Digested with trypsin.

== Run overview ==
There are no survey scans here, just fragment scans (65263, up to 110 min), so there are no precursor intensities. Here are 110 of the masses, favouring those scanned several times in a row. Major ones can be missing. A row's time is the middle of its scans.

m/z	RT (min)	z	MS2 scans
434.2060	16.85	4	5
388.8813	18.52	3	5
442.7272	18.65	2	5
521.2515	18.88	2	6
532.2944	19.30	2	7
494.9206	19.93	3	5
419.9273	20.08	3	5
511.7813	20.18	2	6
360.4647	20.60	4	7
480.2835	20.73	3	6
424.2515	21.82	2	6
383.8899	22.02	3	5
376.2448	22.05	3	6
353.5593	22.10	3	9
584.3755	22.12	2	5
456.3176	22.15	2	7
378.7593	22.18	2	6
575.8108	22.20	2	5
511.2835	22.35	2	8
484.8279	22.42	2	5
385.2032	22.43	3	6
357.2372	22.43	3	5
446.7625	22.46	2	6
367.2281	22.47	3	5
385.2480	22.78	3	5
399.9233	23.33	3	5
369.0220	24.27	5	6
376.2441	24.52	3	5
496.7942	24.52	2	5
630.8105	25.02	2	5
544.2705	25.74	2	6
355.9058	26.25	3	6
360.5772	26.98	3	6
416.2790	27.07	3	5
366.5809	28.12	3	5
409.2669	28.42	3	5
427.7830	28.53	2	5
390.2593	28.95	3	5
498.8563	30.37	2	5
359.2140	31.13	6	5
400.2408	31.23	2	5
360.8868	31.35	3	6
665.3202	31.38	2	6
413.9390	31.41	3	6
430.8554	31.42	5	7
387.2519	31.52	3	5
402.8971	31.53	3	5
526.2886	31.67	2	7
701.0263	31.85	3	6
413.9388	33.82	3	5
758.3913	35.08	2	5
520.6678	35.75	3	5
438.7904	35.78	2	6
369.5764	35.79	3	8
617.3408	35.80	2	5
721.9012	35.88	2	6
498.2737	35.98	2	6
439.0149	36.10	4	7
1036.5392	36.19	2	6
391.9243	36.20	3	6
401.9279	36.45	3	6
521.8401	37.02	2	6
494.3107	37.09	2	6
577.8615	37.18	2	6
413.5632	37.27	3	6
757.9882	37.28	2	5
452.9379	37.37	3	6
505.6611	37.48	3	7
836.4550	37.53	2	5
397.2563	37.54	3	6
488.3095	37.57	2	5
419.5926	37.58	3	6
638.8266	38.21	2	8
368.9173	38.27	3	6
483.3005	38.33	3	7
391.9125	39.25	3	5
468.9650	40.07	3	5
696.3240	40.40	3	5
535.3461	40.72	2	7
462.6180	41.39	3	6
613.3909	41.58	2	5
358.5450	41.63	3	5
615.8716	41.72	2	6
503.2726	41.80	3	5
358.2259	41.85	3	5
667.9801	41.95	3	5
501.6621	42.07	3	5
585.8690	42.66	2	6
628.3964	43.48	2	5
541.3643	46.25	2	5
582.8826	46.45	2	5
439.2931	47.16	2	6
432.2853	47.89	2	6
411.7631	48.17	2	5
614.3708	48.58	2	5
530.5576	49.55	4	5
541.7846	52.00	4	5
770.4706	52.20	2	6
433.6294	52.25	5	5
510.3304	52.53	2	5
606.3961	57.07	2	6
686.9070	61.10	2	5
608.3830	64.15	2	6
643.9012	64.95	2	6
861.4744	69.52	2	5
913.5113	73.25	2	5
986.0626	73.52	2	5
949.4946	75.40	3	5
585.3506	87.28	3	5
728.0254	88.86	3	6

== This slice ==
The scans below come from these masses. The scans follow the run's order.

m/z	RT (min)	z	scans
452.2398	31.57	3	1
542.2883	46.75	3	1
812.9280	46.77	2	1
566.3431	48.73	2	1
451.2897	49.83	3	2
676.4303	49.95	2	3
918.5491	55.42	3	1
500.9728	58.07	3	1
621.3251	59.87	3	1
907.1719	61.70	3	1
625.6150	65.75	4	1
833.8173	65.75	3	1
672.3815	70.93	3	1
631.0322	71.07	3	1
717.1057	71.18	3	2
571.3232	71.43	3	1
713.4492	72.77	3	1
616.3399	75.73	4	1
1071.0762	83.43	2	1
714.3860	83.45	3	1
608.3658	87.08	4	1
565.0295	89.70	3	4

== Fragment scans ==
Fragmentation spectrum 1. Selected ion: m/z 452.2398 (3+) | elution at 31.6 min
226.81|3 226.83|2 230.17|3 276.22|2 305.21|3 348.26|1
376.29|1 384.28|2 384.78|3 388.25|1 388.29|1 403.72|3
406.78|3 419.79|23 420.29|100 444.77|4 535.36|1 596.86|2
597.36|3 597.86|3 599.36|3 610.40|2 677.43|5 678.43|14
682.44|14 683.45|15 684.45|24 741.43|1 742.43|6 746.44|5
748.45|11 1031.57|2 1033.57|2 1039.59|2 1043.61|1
Peaks accounted for:
y6²⁺	403.72
intact tag	305.21
Putative peptide: (+304.21)-EDFREQAR
Est. probability: 40%
Not ruled out: none close

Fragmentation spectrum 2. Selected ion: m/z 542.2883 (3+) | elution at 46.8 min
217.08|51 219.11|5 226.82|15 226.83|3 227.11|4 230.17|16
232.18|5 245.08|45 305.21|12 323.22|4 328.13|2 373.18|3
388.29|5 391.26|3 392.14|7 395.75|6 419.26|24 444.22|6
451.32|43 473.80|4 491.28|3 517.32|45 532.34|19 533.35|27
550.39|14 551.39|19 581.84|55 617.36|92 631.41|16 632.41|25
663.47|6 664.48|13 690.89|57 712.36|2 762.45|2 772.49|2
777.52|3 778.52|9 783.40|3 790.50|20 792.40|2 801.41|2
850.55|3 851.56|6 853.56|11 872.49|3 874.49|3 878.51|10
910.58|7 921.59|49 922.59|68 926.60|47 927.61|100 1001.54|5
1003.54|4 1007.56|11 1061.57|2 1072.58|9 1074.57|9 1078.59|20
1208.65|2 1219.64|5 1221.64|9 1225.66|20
Peaks accounted for:
y1 +K(+304.21)	451.32
y4 +PLE	790.50
y4²⁺	395.75
y5²⁺ +R	473.80
y6²⁺ +S	517.32
y7²⁺ +E	581.84
y8²⁺ +A	617.36
y9²⁺ +F	690.89
b2 +DE	245.08
b3 +F	392.14
y4-H2O	772.49
a2	217.08
int ESR	373.18
int AESR	444.22
intact tag	305.21
Putative peptide: DEFAESRPLEK(+304.21)
Est. probability: 99%
Not ruled out: none close

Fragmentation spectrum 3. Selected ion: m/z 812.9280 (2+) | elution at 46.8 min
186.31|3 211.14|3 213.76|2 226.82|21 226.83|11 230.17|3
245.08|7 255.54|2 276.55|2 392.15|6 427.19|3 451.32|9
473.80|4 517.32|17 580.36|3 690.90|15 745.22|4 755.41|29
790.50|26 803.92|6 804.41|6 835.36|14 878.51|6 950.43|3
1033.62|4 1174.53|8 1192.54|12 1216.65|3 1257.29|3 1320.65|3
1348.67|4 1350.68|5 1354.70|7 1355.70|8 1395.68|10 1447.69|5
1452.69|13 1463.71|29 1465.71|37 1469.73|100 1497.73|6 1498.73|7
The same neutral mass as scan 2, in a different charge state and at about the same time. Recurring here: that scan's b2, b3, y1, y4, y5²⁺, y6²⁺ and y9²⁺.
Peaks accounted for:
y1 +K(+304.21)	451.32
y2 +E	580.36
y4 +PL	790.50
y5²⁺ +R	473.80
y6 +S	1033.62
y6²⁺	517.32
y9²⁺ +FAE	690.90
y10²⁺ +E	755.41
b2 +DE	245.08
b3 +F	392.15
b7	835.36
b10 +PLE	1174.53
parent-H2O²⁺	803.92
parent-NH3²⁺	804.41
Putative peptide: DEFAESRPLEK(+304.21)
Est. probability: 99%
Not ruled out: none close

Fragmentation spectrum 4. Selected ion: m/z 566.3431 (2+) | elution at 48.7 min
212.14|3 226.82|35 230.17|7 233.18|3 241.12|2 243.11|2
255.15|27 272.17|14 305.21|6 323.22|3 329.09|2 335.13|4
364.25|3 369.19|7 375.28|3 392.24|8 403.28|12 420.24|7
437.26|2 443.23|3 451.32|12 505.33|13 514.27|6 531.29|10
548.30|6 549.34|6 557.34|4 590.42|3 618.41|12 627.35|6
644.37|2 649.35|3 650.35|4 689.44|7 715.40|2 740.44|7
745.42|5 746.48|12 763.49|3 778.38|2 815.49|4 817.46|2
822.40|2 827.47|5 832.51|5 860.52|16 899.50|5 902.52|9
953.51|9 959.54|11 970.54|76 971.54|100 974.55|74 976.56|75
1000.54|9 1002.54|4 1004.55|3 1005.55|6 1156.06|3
Peaks accounted for:
y2 +PR	272.17
y4 +GN	443.23
y5 +A	514.27
y6 +L	627.35
y7 +L	740.44
b1 +(+304.21)-S	392.24
b2 +L	505.33
b3 +L	618.41
b4 +A	689.44
b5 +G	746.48
b6 +N	860.52
y2-NH3	255.15
y3-NH3	369.19
a1	364.25
a3	590.42
parent-H2O²⁺	557.34
int AGN	243.11
intact tag	305.21
Putative peptide: (+304.21)-SLLAGNPR
Est. probability: 99%
Not ruled out: none close
Likely interfering peptide: (+304.21)-DQTETATLGEAVR (3+, m/z 565.63): y5 531.29, b2 548.30, y6 644.37, b3 649.35, y7 745.42, b4 778.38

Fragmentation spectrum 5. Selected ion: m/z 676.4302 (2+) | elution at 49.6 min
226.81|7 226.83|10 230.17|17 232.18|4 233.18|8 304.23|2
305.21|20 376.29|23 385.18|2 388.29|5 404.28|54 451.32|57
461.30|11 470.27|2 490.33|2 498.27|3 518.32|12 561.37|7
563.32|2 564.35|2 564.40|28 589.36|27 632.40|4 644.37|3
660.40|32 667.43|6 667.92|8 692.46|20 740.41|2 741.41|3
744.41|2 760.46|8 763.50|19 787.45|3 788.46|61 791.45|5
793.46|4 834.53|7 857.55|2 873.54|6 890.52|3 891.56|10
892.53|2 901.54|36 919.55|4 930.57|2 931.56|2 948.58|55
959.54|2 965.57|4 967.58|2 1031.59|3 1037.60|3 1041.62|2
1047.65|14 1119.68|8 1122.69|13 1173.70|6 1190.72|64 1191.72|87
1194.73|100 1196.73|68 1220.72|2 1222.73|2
Peaks accounted for:
y1 +K(+304.21)	451.32
y2 +I	564.40
y3 +Q	692.46
y4 +A	763.50
y5 +A	834.53
y6 +G	891.56
y7 +G	948.58
b1 +(+304.21)-V	404.28
b2 +G	461.30
b3 +G	518.32
b4 +A	589.36
b5 +A	660.40
b6 +Q	788.46
b7 +I	901.54
y7-NH3	931.56
a1	376.29
a3	490.33
a4	561.37
a5	632.40
a6	760.46
a7	873.54
parent-H2O²⁺	667.43
parent-NH3²⁺	667.92
intact tag	305.21
Putative peptide: (+304.21)-VGGAAQIK(+304.21)
Est. probability: 99%
Not ruled out: none close

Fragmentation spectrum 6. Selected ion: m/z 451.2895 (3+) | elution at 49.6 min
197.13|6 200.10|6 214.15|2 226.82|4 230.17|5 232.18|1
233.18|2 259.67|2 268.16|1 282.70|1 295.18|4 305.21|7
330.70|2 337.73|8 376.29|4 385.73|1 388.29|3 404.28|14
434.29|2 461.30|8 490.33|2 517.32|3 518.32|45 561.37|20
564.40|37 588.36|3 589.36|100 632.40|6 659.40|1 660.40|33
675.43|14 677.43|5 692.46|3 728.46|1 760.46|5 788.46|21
Same neutral mass as scan 5, in a different charge state and at about the same time. The peaks in common include that scan's b1, b2, b3, b4, b5, b6, y2 and y3.
Peaks accounted for:
y2 +IK(+304.21)	564.40
y2²⁺	282.70
y3 +Q	692.46
b1 +(+304.21)-V	404.28
b2 +G	461.30
b3 +G	518.32
b4 +A	589.36
b5 +A	660.40
b6 +Q	788.46
y1-NH3	434.29
y3-NH3	675.43
a1	376.29
a3	490.33
a4	561.37
a5	632.40
a6	760.46
int AQ	200.10
intact tag	305.21
Putative peptide: (+304.21)-VGGAAQIK(+304.21)
Est. probability: 99%
Not ruled out: none close

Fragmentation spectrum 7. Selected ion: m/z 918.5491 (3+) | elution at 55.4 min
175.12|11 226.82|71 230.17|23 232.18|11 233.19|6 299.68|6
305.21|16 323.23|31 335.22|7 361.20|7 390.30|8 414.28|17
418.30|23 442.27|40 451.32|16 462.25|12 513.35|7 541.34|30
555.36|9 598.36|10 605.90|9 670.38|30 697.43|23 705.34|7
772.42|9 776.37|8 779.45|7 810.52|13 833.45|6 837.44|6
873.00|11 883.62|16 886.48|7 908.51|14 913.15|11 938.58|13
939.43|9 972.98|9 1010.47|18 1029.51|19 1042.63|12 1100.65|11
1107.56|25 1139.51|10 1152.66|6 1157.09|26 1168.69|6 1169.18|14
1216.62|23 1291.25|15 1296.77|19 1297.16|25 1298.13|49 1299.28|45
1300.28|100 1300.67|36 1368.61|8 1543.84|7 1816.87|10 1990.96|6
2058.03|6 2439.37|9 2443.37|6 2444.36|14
Peaks accounted for:
y1 +K(+304.21)	451.32
y2 +K(+304.21)	883.62
y5²⁺ +EVV	605.90
y9²⁺	1042.63
y11³⁺ +HD	779.45
b1 +(+304.21)-L	418.30
b2 +H	555.36
b3 +D	670.38
b4 +Y	833.45
b7 +YK(+304.21)D	1543.84
b7²⁺	772.42
b9²⁺ +EV	886.48
a1	390.30
intact tag	305.21
Putative peptide: (+304.21)-LHDYYK(+304.21)DEVVK(+304.21)K(+304.21)
Est. probability: 90%
Not ruled out: none close

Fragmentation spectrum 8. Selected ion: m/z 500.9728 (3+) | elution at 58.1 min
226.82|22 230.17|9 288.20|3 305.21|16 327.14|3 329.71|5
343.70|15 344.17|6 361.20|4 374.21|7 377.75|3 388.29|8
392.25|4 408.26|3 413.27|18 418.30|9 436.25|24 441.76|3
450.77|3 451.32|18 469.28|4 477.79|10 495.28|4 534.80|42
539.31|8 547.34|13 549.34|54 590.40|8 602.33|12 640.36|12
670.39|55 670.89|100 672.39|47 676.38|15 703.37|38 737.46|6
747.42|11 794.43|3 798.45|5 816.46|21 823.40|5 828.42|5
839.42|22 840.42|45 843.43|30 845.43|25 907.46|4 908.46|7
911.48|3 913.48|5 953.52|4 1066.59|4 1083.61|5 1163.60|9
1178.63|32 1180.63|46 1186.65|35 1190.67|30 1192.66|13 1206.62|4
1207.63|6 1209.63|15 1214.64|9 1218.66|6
Peaks accounted for:
y1 +K(+304.21)	451.32
y3²⁺ +FR	377.75
y4²⁺ +A	413.27
y5²⁺ +E	477.79
y6 +E	1083.61
b1 +(+304.21)-I	418.30
b2 +E	547.34
b3 +E	676.38
b4 +A	747.42
y2-NH3	590.40
y3-NH3	737.46
y5-NH3²⁺	469.28
y6-NH3	1066.59
intact tag	305.21
Putative peptide: (+304.21)-IEEAFRK(+304.21)
Est. probability: 90%
Not ruled out: none close
Likely interfering peptide: (+304.21)-MLHLTVEQAR (3+, m/z 501.29): y3 374.21, b2 549.34, y5 602.33, y6 703.37, y7 816.46, y8 953.52

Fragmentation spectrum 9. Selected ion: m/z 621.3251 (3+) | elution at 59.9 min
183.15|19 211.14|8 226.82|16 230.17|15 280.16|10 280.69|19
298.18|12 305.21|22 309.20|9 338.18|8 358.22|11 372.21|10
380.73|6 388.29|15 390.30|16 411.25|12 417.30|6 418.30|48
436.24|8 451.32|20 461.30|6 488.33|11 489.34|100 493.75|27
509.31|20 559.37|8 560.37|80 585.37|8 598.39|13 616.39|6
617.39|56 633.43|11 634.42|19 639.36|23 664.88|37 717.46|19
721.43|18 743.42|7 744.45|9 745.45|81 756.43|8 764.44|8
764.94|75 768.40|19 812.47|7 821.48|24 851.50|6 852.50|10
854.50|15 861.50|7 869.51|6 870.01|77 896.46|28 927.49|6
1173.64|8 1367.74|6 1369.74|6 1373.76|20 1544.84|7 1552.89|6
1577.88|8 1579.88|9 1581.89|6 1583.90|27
Peaks accounted for:
y1 +K(+304.21)	451.32
y2 +F	598.39
b2 +(+304.21)-FG	509.31
b4 +PH	743.42
b4²⁺	372.21
b5²⁺ +Q	436.24
b6²⁺ +D	493.75
y4-CH4SO	812.47
y5-CH4SO	927.49
intact tag	305.21
Putative peptide: (+304.21)-FGPHQDM(+15.99)MFK(+304.21)
Est. probability: 50%
Not ruled out: (+304.21)-FGPHQDMM(+15.99)FK(+304.21) (confidence 35%)
Same sequence; the site is what is uncertain.
Likely interfering peptide: (+304.21)-IAAGQPLSIK(+304.21)QEEVHVR (4+, m/z 621.62): y3 411.25, b2 489.34, b3 560.37, b4 617.39, y5 639.36, b5 745.45, y6 768.40, y7 896.46

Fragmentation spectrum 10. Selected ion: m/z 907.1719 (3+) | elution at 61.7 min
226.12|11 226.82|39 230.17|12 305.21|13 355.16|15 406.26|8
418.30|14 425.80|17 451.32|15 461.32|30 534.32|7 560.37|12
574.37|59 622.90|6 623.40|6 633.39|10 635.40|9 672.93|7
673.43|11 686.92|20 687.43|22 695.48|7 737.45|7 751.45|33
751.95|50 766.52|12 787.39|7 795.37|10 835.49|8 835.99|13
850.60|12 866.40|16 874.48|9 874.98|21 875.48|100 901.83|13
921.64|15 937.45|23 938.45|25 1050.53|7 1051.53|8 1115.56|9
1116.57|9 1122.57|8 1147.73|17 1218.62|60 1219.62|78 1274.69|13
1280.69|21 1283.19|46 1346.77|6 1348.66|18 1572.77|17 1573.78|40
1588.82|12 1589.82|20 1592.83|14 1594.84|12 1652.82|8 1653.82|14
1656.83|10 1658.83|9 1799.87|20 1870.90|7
Peaks accounted for:
y7	795.37
y9 +AA	937.45
y10 +L	1050.53
y12 +PA	1218.62
y15 +PQE	1572.77
b1 +(+304.21)-L	418.30
b2 +K(+304.21)	850.60
b2²⁺	425.80
b3 +A	921.64
b3²⁺	461.32
b5 +PE	1147.73
b5²⁺	574.37
b6²⁺ +P	622.90
b7²⁺ +Q	686.92
b8²⁺ +E	751.45
b10²⁺ +PA	835.49
int EPQ	355.16
intact tag	305.21
b6²⁺ iso1	623.40
b7²⁺ iso1	687.43
b8²⁺ iso1	751.95
b10²⁺ iso1	835.99
y9 iso1	938.45
y10 iso1	1051.53
y12 iso1	1219.62
Putative peptide: (+304.21)-LK(+304.21)APEPQEPALAANSQSFGR
Est. probability: 99%
Not ruled out: none close

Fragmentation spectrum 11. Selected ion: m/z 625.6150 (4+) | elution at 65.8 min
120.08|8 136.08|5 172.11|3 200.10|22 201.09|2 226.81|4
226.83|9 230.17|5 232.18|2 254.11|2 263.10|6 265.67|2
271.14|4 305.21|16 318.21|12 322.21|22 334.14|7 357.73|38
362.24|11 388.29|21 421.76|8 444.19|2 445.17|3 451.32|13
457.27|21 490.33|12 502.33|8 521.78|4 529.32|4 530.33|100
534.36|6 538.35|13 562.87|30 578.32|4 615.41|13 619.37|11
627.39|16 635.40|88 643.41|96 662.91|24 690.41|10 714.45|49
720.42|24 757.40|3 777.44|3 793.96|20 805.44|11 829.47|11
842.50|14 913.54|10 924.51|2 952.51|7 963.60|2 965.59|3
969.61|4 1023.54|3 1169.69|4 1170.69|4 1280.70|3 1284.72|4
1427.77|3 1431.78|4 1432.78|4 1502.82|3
Peaks accounted for:
y1 +K(+304.21)	451.32
y2 +S	538.35
y3 +P	635.40
y3²⁺	318.21
y4²⁺ +K(+304.21)	534.36
y5²⁺ +G	562.87
y6²⁺ +E	627.39
y7²⁺ +A	662.91
y8²⁺ +D	720.42
y9²⁺ +F	793.96
y10²⁺ +A	829.47
b1 +(+304.21)-G	362.24
b3 +PA	530.33
b4 +I	643.41
b5 +A	714.45
b6 +Q	842.50
b7 +A	913.54
b13-NH3²⁺	924.51
a3	502.33
a4	615.41
int AQ-CO	172.11
int AQ	200.10
int AE	201.09
int FD	263.10
int AQA	271.14
int AFD	334.14
int GK(+304.21)	490.33
int EGK(+304.21)	619.37
int AEGK(+304.21)	690.41
immonium F	120.08
intact tag	305.21
Putative peptide: (+304.21)-GPAIAQAFDAEGK(+304.21)PSK(+304.21)
Est. probability: 99%
Not ruled out: none close

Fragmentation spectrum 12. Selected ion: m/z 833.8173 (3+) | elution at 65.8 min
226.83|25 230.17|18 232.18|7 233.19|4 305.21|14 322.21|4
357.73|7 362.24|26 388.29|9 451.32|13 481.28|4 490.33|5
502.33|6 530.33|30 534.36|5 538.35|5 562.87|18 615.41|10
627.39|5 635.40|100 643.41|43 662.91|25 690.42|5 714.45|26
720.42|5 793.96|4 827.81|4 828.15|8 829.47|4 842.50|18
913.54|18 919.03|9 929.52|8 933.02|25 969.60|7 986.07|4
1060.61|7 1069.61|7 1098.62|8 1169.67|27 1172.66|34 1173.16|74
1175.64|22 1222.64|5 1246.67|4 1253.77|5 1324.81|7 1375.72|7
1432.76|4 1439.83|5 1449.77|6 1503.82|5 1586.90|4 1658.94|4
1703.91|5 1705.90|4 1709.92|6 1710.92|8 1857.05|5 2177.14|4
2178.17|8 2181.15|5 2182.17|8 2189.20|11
Same neutral mass as scan 11, at another charge and at about the same time. Shared peaks include that scan's y3, y4²⁺, y5²⁺, y6²⁺, y7²⁺, y8²⁺, y9²⁺ and y10²⁺.
Peaks accounted for:
y1 +K(+304.21)	451.32
y2 +S	538.35
y3 +P	635.40
y4²⁺ +K(+304.21)	534.36
y5²⁺ +G	562.87
y6 +E	1253.77
y6²⁺	627.39
y7 +A	1324.81
y7²⁺	662.91
y8 +D	1439.83
y8²⁺	720.42
y9 +F	1586.90
y9²⁺	793.96
y10²⁺ +A	829.47
y12 +AQ	1857.05
y15²⁺ +PAI	1069.61
b1 +(+304.21)-G	362.24
b3 +PA	530.33
b4 +I	643.41
b5 +A	714.45
b6 +Q	842.50
b7 +A	913.54
b8 +F	1060.61
b9 +D	1175.64
b10 +A	1246.67
b11 +E	1375.72
b13²⁺ +GK(+304.21)	933.02
a3	502.33
a4	615.41
parent-H2O³⁺	827.81
parent-NH3³⁺	828.15
int GK(+304.21)	490.33
intact tag	305.21
Putative peptide: (+304.21)-GPAIAQAFDAEGK(+304.21)PSK(+304.21)
Est. probability: 99%
Not ruled out: none close

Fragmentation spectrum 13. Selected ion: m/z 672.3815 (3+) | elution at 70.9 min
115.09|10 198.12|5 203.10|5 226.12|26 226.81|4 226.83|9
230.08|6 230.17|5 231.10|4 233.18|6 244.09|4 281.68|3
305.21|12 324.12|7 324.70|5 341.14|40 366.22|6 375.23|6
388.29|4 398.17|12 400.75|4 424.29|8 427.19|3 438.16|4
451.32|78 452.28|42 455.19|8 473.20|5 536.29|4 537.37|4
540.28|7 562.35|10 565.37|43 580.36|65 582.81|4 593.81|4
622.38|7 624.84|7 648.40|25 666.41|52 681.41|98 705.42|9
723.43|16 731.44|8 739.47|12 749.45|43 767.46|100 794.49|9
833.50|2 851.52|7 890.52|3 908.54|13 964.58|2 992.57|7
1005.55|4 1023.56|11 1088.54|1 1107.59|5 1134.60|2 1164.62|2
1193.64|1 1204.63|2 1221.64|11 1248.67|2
Peaks accounted for:
y1 +K(+304.21)	451.32
y2 +E	580.36
y3 +T	681.41
y4 +L	794.49
y5 +G	851.52
y6 +G	908.54
y7 +D	1023.56
y9 +PQ	1248.67
y9²⁺	624.84
b1 +(+304.21)-F	452.28
b2 +L	565.37
b3 +T	666.41
b4 +T	767.46
b6 +PQ	992.57
b7 +D	1107.59
b8 +G	1164.62
b9 +G	1221.64
y2-H2O	562.35
y2-H2O²⁺	281.68
y5-H2O	833.50
y6-H2O	890.52
y7-H2O	1005.55
y8-NH3	1134.60
b3-H2O	648.40
b4-H2O	749.45
a1	424.29
a2	537.37
a4	739.47
a6	964.58
a9	1193.64
int PQ-CO	198.12
int TT	203.10
int PQ	226.12
int DGG	230.08
int TE	231.10
int QD	244.09
int PQD	341.14
int PQDG	398.17
int PQDGG	455.19
intact tag	305.21
Putative peptide: (+304.21)-FLTTPQDGGLTEK(+304.21)
Est. probability: 99%
Not ruled out: none close

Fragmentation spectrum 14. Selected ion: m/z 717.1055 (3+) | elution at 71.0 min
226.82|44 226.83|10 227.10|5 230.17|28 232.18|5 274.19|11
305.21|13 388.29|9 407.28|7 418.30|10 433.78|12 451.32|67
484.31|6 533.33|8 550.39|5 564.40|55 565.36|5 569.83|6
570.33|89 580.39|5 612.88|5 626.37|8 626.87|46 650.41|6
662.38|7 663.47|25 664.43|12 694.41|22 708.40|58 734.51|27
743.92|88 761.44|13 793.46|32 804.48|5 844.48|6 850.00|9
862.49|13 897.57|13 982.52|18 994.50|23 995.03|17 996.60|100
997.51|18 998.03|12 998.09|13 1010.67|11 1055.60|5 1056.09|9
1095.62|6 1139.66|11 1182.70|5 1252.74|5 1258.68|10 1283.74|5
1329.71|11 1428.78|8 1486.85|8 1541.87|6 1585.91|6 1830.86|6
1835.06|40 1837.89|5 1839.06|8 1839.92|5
Peaks accounted for:
y1 +K(+304.21)	451.32
y2 +L	564.40
y3 +V	663.47
y4 +A	734.51
y5 +Y	897.57
y8 +GDL	1182.70
y9 +T	1283.74
b2²⁺ +(+304.21)-K(+304.21)Q(+0.98)	433.78
b3²⁺ +T	484.31
b5 +GD	1139.66
b5²⁺	570.33
b6 +L	1252.74
b6²⁺	626.87
b7²⁺ +Y	708.40
b8 +A	1486.85
b8²⁺	743.92
b9 +V	1585.91
b9²⁺	793.46
b10²⁺ +L	850.00
intact tag	305.21
Putative peptide: (+304.21)-K(+304.21)Q(+0.98)TGDLYAVLK(+304.21)
Est. probability: 99%
Not ruled out: none close

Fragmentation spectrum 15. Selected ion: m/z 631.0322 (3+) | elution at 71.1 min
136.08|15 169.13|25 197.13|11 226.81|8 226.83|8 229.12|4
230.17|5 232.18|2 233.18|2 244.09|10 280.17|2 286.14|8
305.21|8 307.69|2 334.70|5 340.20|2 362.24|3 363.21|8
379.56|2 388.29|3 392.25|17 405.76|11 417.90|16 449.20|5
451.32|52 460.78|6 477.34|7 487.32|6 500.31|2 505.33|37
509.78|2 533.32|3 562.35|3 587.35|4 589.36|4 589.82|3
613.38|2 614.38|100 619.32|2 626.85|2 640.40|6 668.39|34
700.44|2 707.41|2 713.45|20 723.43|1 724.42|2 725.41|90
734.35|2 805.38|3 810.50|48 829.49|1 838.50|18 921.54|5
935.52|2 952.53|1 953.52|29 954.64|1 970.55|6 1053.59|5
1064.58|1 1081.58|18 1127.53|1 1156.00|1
Peaks accounted for:
y1 +K(+304.21)	451.32
y2 +Y	614.38
y2²⁺	307.69
y3 +V	713.45
y4 +P	810.50
y4²⁺	405.76
y6 +DQ	1053.59
b1 +(+304.21)-S	392.25
b2 +L	505.33
b3 +Y	668.39
b4 +G	725.41
b5 +L	838.50
b6 +D	953.52
b7 +Q	1081.58
y5-NH3	921.54
b2-H2O	487.32
b4-H2O	707.41
b6-H2O	935.52
a2	477.34
a3	640.40
int PV-CO	169.13
int PV	197.13
int LD	229.12
int DQ	244.09
int GLD	286.14
int YGLD	449.20
immonium Y	136.08
intact tag	305.21
Putative peptide: (+304.21)-SLYGLDQPVYK(+304.21)
Est. probability: 99%
Not ruled out: none close

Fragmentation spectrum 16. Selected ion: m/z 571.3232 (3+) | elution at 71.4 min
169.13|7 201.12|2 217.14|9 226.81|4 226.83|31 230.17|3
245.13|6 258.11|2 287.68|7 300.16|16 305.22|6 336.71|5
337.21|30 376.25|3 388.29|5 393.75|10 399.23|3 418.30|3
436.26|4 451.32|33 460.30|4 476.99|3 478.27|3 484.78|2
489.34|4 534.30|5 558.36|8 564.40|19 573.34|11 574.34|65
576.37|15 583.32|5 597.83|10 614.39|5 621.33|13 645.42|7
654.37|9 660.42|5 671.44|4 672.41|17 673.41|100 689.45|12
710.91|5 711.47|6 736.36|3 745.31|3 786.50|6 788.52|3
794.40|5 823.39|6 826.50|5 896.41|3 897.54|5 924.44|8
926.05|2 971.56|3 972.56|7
Peaks accounted for:
y4	534.30
y5 +S	621.33
y6 +D	736.36
y7 +S	823.39
y8 +T	924.44
b1 +(+304.21)-A	376.25
b2 +L	489.34
b3 +S	576.37
b4 +I	689.45
b5 +V	788.52
b3-H2O	558.36
b4-H2O	671.44
intact tag	305.22
Putative peptide: (+304.21)-ALSIVTSDSPVYR
Est. probability: 90%
Not ruled out: none close

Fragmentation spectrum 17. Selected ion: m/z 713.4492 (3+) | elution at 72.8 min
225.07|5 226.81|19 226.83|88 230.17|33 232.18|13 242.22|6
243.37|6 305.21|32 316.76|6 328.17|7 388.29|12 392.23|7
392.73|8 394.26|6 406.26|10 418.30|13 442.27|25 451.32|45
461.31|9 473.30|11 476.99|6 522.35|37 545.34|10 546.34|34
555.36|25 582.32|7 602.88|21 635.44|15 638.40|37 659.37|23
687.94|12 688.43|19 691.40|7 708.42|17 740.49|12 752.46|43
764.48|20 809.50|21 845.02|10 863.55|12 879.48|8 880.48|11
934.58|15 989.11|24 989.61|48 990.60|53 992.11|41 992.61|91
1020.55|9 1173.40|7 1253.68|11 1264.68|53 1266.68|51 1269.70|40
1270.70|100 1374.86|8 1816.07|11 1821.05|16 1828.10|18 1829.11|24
Peaks accounted for:
y1 +K(+304.21)	451.32
y2 +A	522.35
y3 +L	635.44
y4 +E	764.48
y5 +V	863.55
y6 +A	934.58
y8²⁺ +K(+304.21)L	740.49
b2 +(+304.21)-PA	473.30
b4 +AD	659.37
b5²⁺ +K(+304.21)	546.34
b6²⁺ +L	602.88
b7²⁺ +A	638.40
b8 +V	1374.86
b8²⁺	687.94
b9²⁺ +E	752.46
intact tag	305.21
b8²⁺ iso1	688.43
Putative peptide: (+304.21)-PAADK(+304.21)LAVELAK(+304.21)
Est. probability: 99%
Not ruled out: none close

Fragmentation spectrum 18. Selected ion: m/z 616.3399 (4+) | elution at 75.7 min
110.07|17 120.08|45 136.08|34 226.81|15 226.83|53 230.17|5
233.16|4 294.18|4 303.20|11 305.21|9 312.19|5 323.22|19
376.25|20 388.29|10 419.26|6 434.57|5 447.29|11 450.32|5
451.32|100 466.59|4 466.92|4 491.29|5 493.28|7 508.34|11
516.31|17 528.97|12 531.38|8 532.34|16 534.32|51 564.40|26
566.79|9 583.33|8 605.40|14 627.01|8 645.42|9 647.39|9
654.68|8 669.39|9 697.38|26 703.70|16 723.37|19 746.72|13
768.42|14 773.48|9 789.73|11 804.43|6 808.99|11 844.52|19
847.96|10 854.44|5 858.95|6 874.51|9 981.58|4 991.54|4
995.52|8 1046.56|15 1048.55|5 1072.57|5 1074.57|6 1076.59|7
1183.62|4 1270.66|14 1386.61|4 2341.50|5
Peaks accounted for:
y5	647.39
y7 +QV	874.51
y9 +GD	1046.56
y10 +H	1183.62
y11 +S	1270.66
y15²⁺	847.96
b1 +(+304.21)-A	376.25
b2 +A	447.29
b3 +S	534.32
b4 +Y	697.38
b5 +A	768.42
b14²⁺	858.95
b3-H2O	516.31
a4	669.39
int PTL-H2O	294.18
int PTL	312.19
immonium H	110.07
immonium Y	136.08
intact tag	305.21
Putative peptide: (+304.21)-AASYAPTLISHGDQVLPYVR
Est. probability: 99%
Not ruled out: none close

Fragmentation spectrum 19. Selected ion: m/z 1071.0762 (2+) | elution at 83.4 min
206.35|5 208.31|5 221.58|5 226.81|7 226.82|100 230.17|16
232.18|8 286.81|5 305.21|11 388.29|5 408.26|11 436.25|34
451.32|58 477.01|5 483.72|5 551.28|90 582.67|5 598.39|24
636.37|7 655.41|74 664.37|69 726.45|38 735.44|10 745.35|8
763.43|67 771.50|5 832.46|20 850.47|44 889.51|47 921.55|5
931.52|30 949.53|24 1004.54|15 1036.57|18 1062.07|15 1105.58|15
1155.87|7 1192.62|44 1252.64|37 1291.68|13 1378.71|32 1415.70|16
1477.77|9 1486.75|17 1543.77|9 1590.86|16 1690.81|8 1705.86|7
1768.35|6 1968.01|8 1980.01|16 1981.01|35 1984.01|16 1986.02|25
Peaks accounted for:
y1 +K(+304.21)	451.32
y2 +F	598.39
y3 +G	655.41
y4 +A	726.45
y5 +Y	889.51
y6 +D	1004.54
y7 +T	1105.58
y8 +S	1192.62
y9 +V	1291.68
y10 +S	1378.71
y11 +V	1477.77
y12 +L	1590.86
b1 +(+304.21)-M	436.25
b2 +D	551.28
b3 +L	664.37
b4 +V	763.43
b5 +S	850.47
b6 +V	949.53
b7 +S	1036.57
b9 +TD	1252.64
b10 +Y	1415.70
b11 +A	1486.75
b12 +G	1543.77
b13 +F	1690.81
b5-H2O	832.46
b6-H2O	931.52
a1	408.26
a3	636.37
a4	735.44
parent-H2O²⁺	1062.07
intact tag	305.21
Putative peptide: (+304.21)-MDLVSVSTDYAGFK(+304.21)
Est. probability: 99%
Not ruled out: none close

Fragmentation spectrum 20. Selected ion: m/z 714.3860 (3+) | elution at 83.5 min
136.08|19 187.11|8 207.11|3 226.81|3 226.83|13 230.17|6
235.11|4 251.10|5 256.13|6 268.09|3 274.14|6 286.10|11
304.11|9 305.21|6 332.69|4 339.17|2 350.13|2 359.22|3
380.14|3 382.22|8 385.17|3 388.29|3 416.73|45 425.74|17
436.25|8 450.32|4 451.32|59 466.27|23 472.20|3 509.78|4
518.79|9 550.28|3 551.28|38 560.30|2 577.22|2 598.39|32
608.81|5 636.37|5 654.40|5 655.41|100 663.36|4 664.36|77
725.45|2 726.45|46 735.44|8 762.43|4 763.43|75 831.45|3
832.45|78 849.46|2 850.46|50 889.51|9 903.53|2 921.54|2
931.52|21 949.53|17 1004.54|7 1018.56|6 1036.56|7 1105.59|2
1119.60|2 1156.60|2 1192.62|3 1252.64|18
The same neutral mass as scan 19, in a different charge state and at about the same time. Recurring here: scan 19's y1, y2, y3, y4, y5, y6, y7 and y8.
Peaks accounted for:
y1 +K(+304.21)	451.32
y2 +F	598.39
y3 +G	655.41
y4 +A	726.45
y5 +Y	889.51
y6 +D	1004.54
y7 +T	1105.59
y8 +S	1192.62
b1 +(+304.21)-M	436.25
b2 +D	551.28
b3 +L	664.36
b4 +V	763.43
b5 +S	850.46
b6 +V	949.53
b7 +S	1036.56
b9 +TD	1252.64
b5-H2O	832.45
b6-H2O	931.52
b7-H2O	1018.56
b8-H2O	1119.60
a3	636.37
a4	735.44
a6	921.54
int VS	187.11
int YA-CO	207.11
int YA	235.11
int SVS-H2O	256.13
int SVS	274.14
int STD-H2O	286.10
int STD	304.11
int DYA	350.13
int TDY	380.14
immonium Y	136.08
intact tag	305.21
Putative peptide: (+304.21)-MDLVSVSTDYAGFK(+304.21)
Est. probability: 99%
Not ruled out: none close

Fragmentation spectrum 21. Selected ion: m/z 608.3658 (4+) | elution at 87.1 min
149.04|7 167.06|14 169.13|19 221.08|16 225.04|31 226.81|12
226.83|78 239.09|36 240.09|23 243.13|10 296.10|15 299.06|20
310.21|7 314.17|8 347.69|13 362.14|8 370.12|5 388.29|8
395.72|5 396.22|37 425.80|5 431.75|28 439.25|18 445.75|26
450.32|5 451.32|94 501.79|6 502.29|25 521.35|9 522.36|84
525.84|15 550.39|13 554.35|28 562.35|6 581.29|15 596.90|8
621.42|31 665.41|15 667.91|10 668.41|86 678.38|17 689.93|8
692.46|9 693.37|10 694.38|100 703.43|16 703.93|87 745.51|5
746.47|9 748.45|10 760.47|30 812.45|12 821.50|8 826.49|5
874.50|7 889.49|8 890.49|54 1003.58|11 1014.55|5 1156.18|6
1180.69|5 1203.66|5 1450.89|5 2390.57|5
Peaks accounted for:
y1 +K(+304.21)	451.32
y2 +V	550.39
y3 +D	665.41
y4 +M(+15.99)	812.45
b2²⁺ +(+304.21)-K(+304.21)L	425.80
b4²⁺ +AE	525.84
b5²⁺ +G	554.35
b7²⁺ +LD	668.41
b8²⁺ +A	703.93
b9²⁺ +L	760.47
y4-CH4SO	748.45
int LAE	314.17
int VM(+15.99)D	362.14
Putative peptide: (+304.21)-K(+304.21)LAEGLDALVM(+15.99)DVK(+304.21)
Est. probability: 99%
Not ruled out: none close
Likely interfering peptide: (+304.21)-EM(+15.99)LPVLEAVAK(+304.21) (3+, m/z 608.70): y2 522.36, b2 581.29, y3 621.42, y4 692.46, b3 694.38, y5 821.50, b5 890.49, b6 1003.58, b8 1203.66

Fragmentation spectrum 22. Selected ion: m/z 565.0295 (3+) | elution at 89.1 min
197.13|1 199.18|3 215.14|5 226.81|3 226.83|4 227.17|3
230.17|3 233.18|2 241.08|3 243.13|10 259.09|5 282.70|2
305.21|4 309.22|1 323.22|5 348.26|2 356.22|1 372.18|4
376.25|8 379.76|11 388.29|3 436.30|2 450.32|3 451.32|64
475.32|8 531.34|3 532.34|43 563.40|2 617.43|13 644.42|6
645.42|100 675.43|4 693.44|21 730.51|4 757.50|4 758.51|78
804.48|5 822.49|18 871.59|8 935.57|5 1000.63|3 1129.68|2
Peaks accounted for:
y1 +K(+304.21)	451.32
y2²⁺ +L	282.70
y3 +E	693.44
y4 +E	822.49
y5 +I	935.57
b1 +(+304.21)-A	376.25
b2 +V	475.32
b3 +G	532.34
b4 +I	645.42
b5 +I	758.51
b6 +I	871.59
b7 +E	1000.63
b8 +E	1129.68
y3-H2O	675.43
y4-H2O	804.48
a1	348.26
a4	617.43
a5	730.51
int II-CO	199.18
int IE-CO	215.14
int II	227.17
int EE-H2O	241.08
int IE	243.13
int EE	259.09
int IIE	356.22
int IEE	372.18
intact tag	305.21
Putative peptide: (+304.21)-AVGIIIEELK(+304.21)
Est. probability: 99%
Not ruled out: none close

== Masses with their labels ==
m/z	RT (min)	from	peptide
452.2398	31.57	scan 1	(+304.21)-EDFREQAR (only a guess)
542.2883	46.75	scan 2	DEFAESRPLEK(+304.21)
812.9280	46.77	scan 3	DEFAESRPLEK(+304.21)
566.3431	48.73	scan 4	(+304.21)-SLLAGNPR
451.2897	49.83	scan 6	(+304.21)-VGGAAQIK(+304.21)
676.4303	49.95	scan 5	(+304.21)-VGGAAQIK(+304.21)
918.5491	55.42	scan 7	(+304.21)-LHDYYK(+304.21)DEVVK(+304.21)K(+304.21)
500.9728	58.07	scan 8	(+304.21)-IEEAFRK(+304.21)
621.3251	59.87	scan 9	(+304.21)-FGPHQDM(+15.99)MFK(+304.21) (site uncertain)
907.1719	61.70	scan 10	(+304.21)-LK(+304.21)APEPQEPALAANSQSFGR
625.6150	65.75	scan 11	(+304.21)-GPAIAQAFDAEGK(+304.21)PSK(+304.21)
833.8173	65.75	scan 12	(+304.21)-GPAIAQAFDAEGK(+304.21)PSK(+304.21)
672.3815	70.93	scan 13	(+304.21)-FLTTPQDGGLTEK(+304.21)
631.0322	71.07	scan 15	(+304.21)-SLYGLDQPVYK(+304.21)
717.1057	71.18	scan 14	(+304.21)-K(+304.21)Q(+0.98)TGDLYAVLK(+304.21)
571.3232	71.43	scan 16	(+304.21)-ALSIVTSDSPVYR
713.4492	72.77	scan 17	(+304.21)-PAADK(+304.21)LAVELAK(+304.21)
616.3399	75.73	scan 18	(+304.21)-AASYAPTLISHGDQVLPYVR
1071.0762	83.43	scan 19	(+304.21)-MDLVSVSTDYAGFK(+304.21)
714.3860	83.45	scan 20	(+304.21)-MDLVSVSTDYAGFK(+304.21)
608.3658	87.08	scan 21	(+304.21)-K(+304.21)LAEGLDALVM(+15.99)DVK(+304.21)
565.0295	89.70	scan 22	(+304.21)-AVGIIIEELK(+304.21)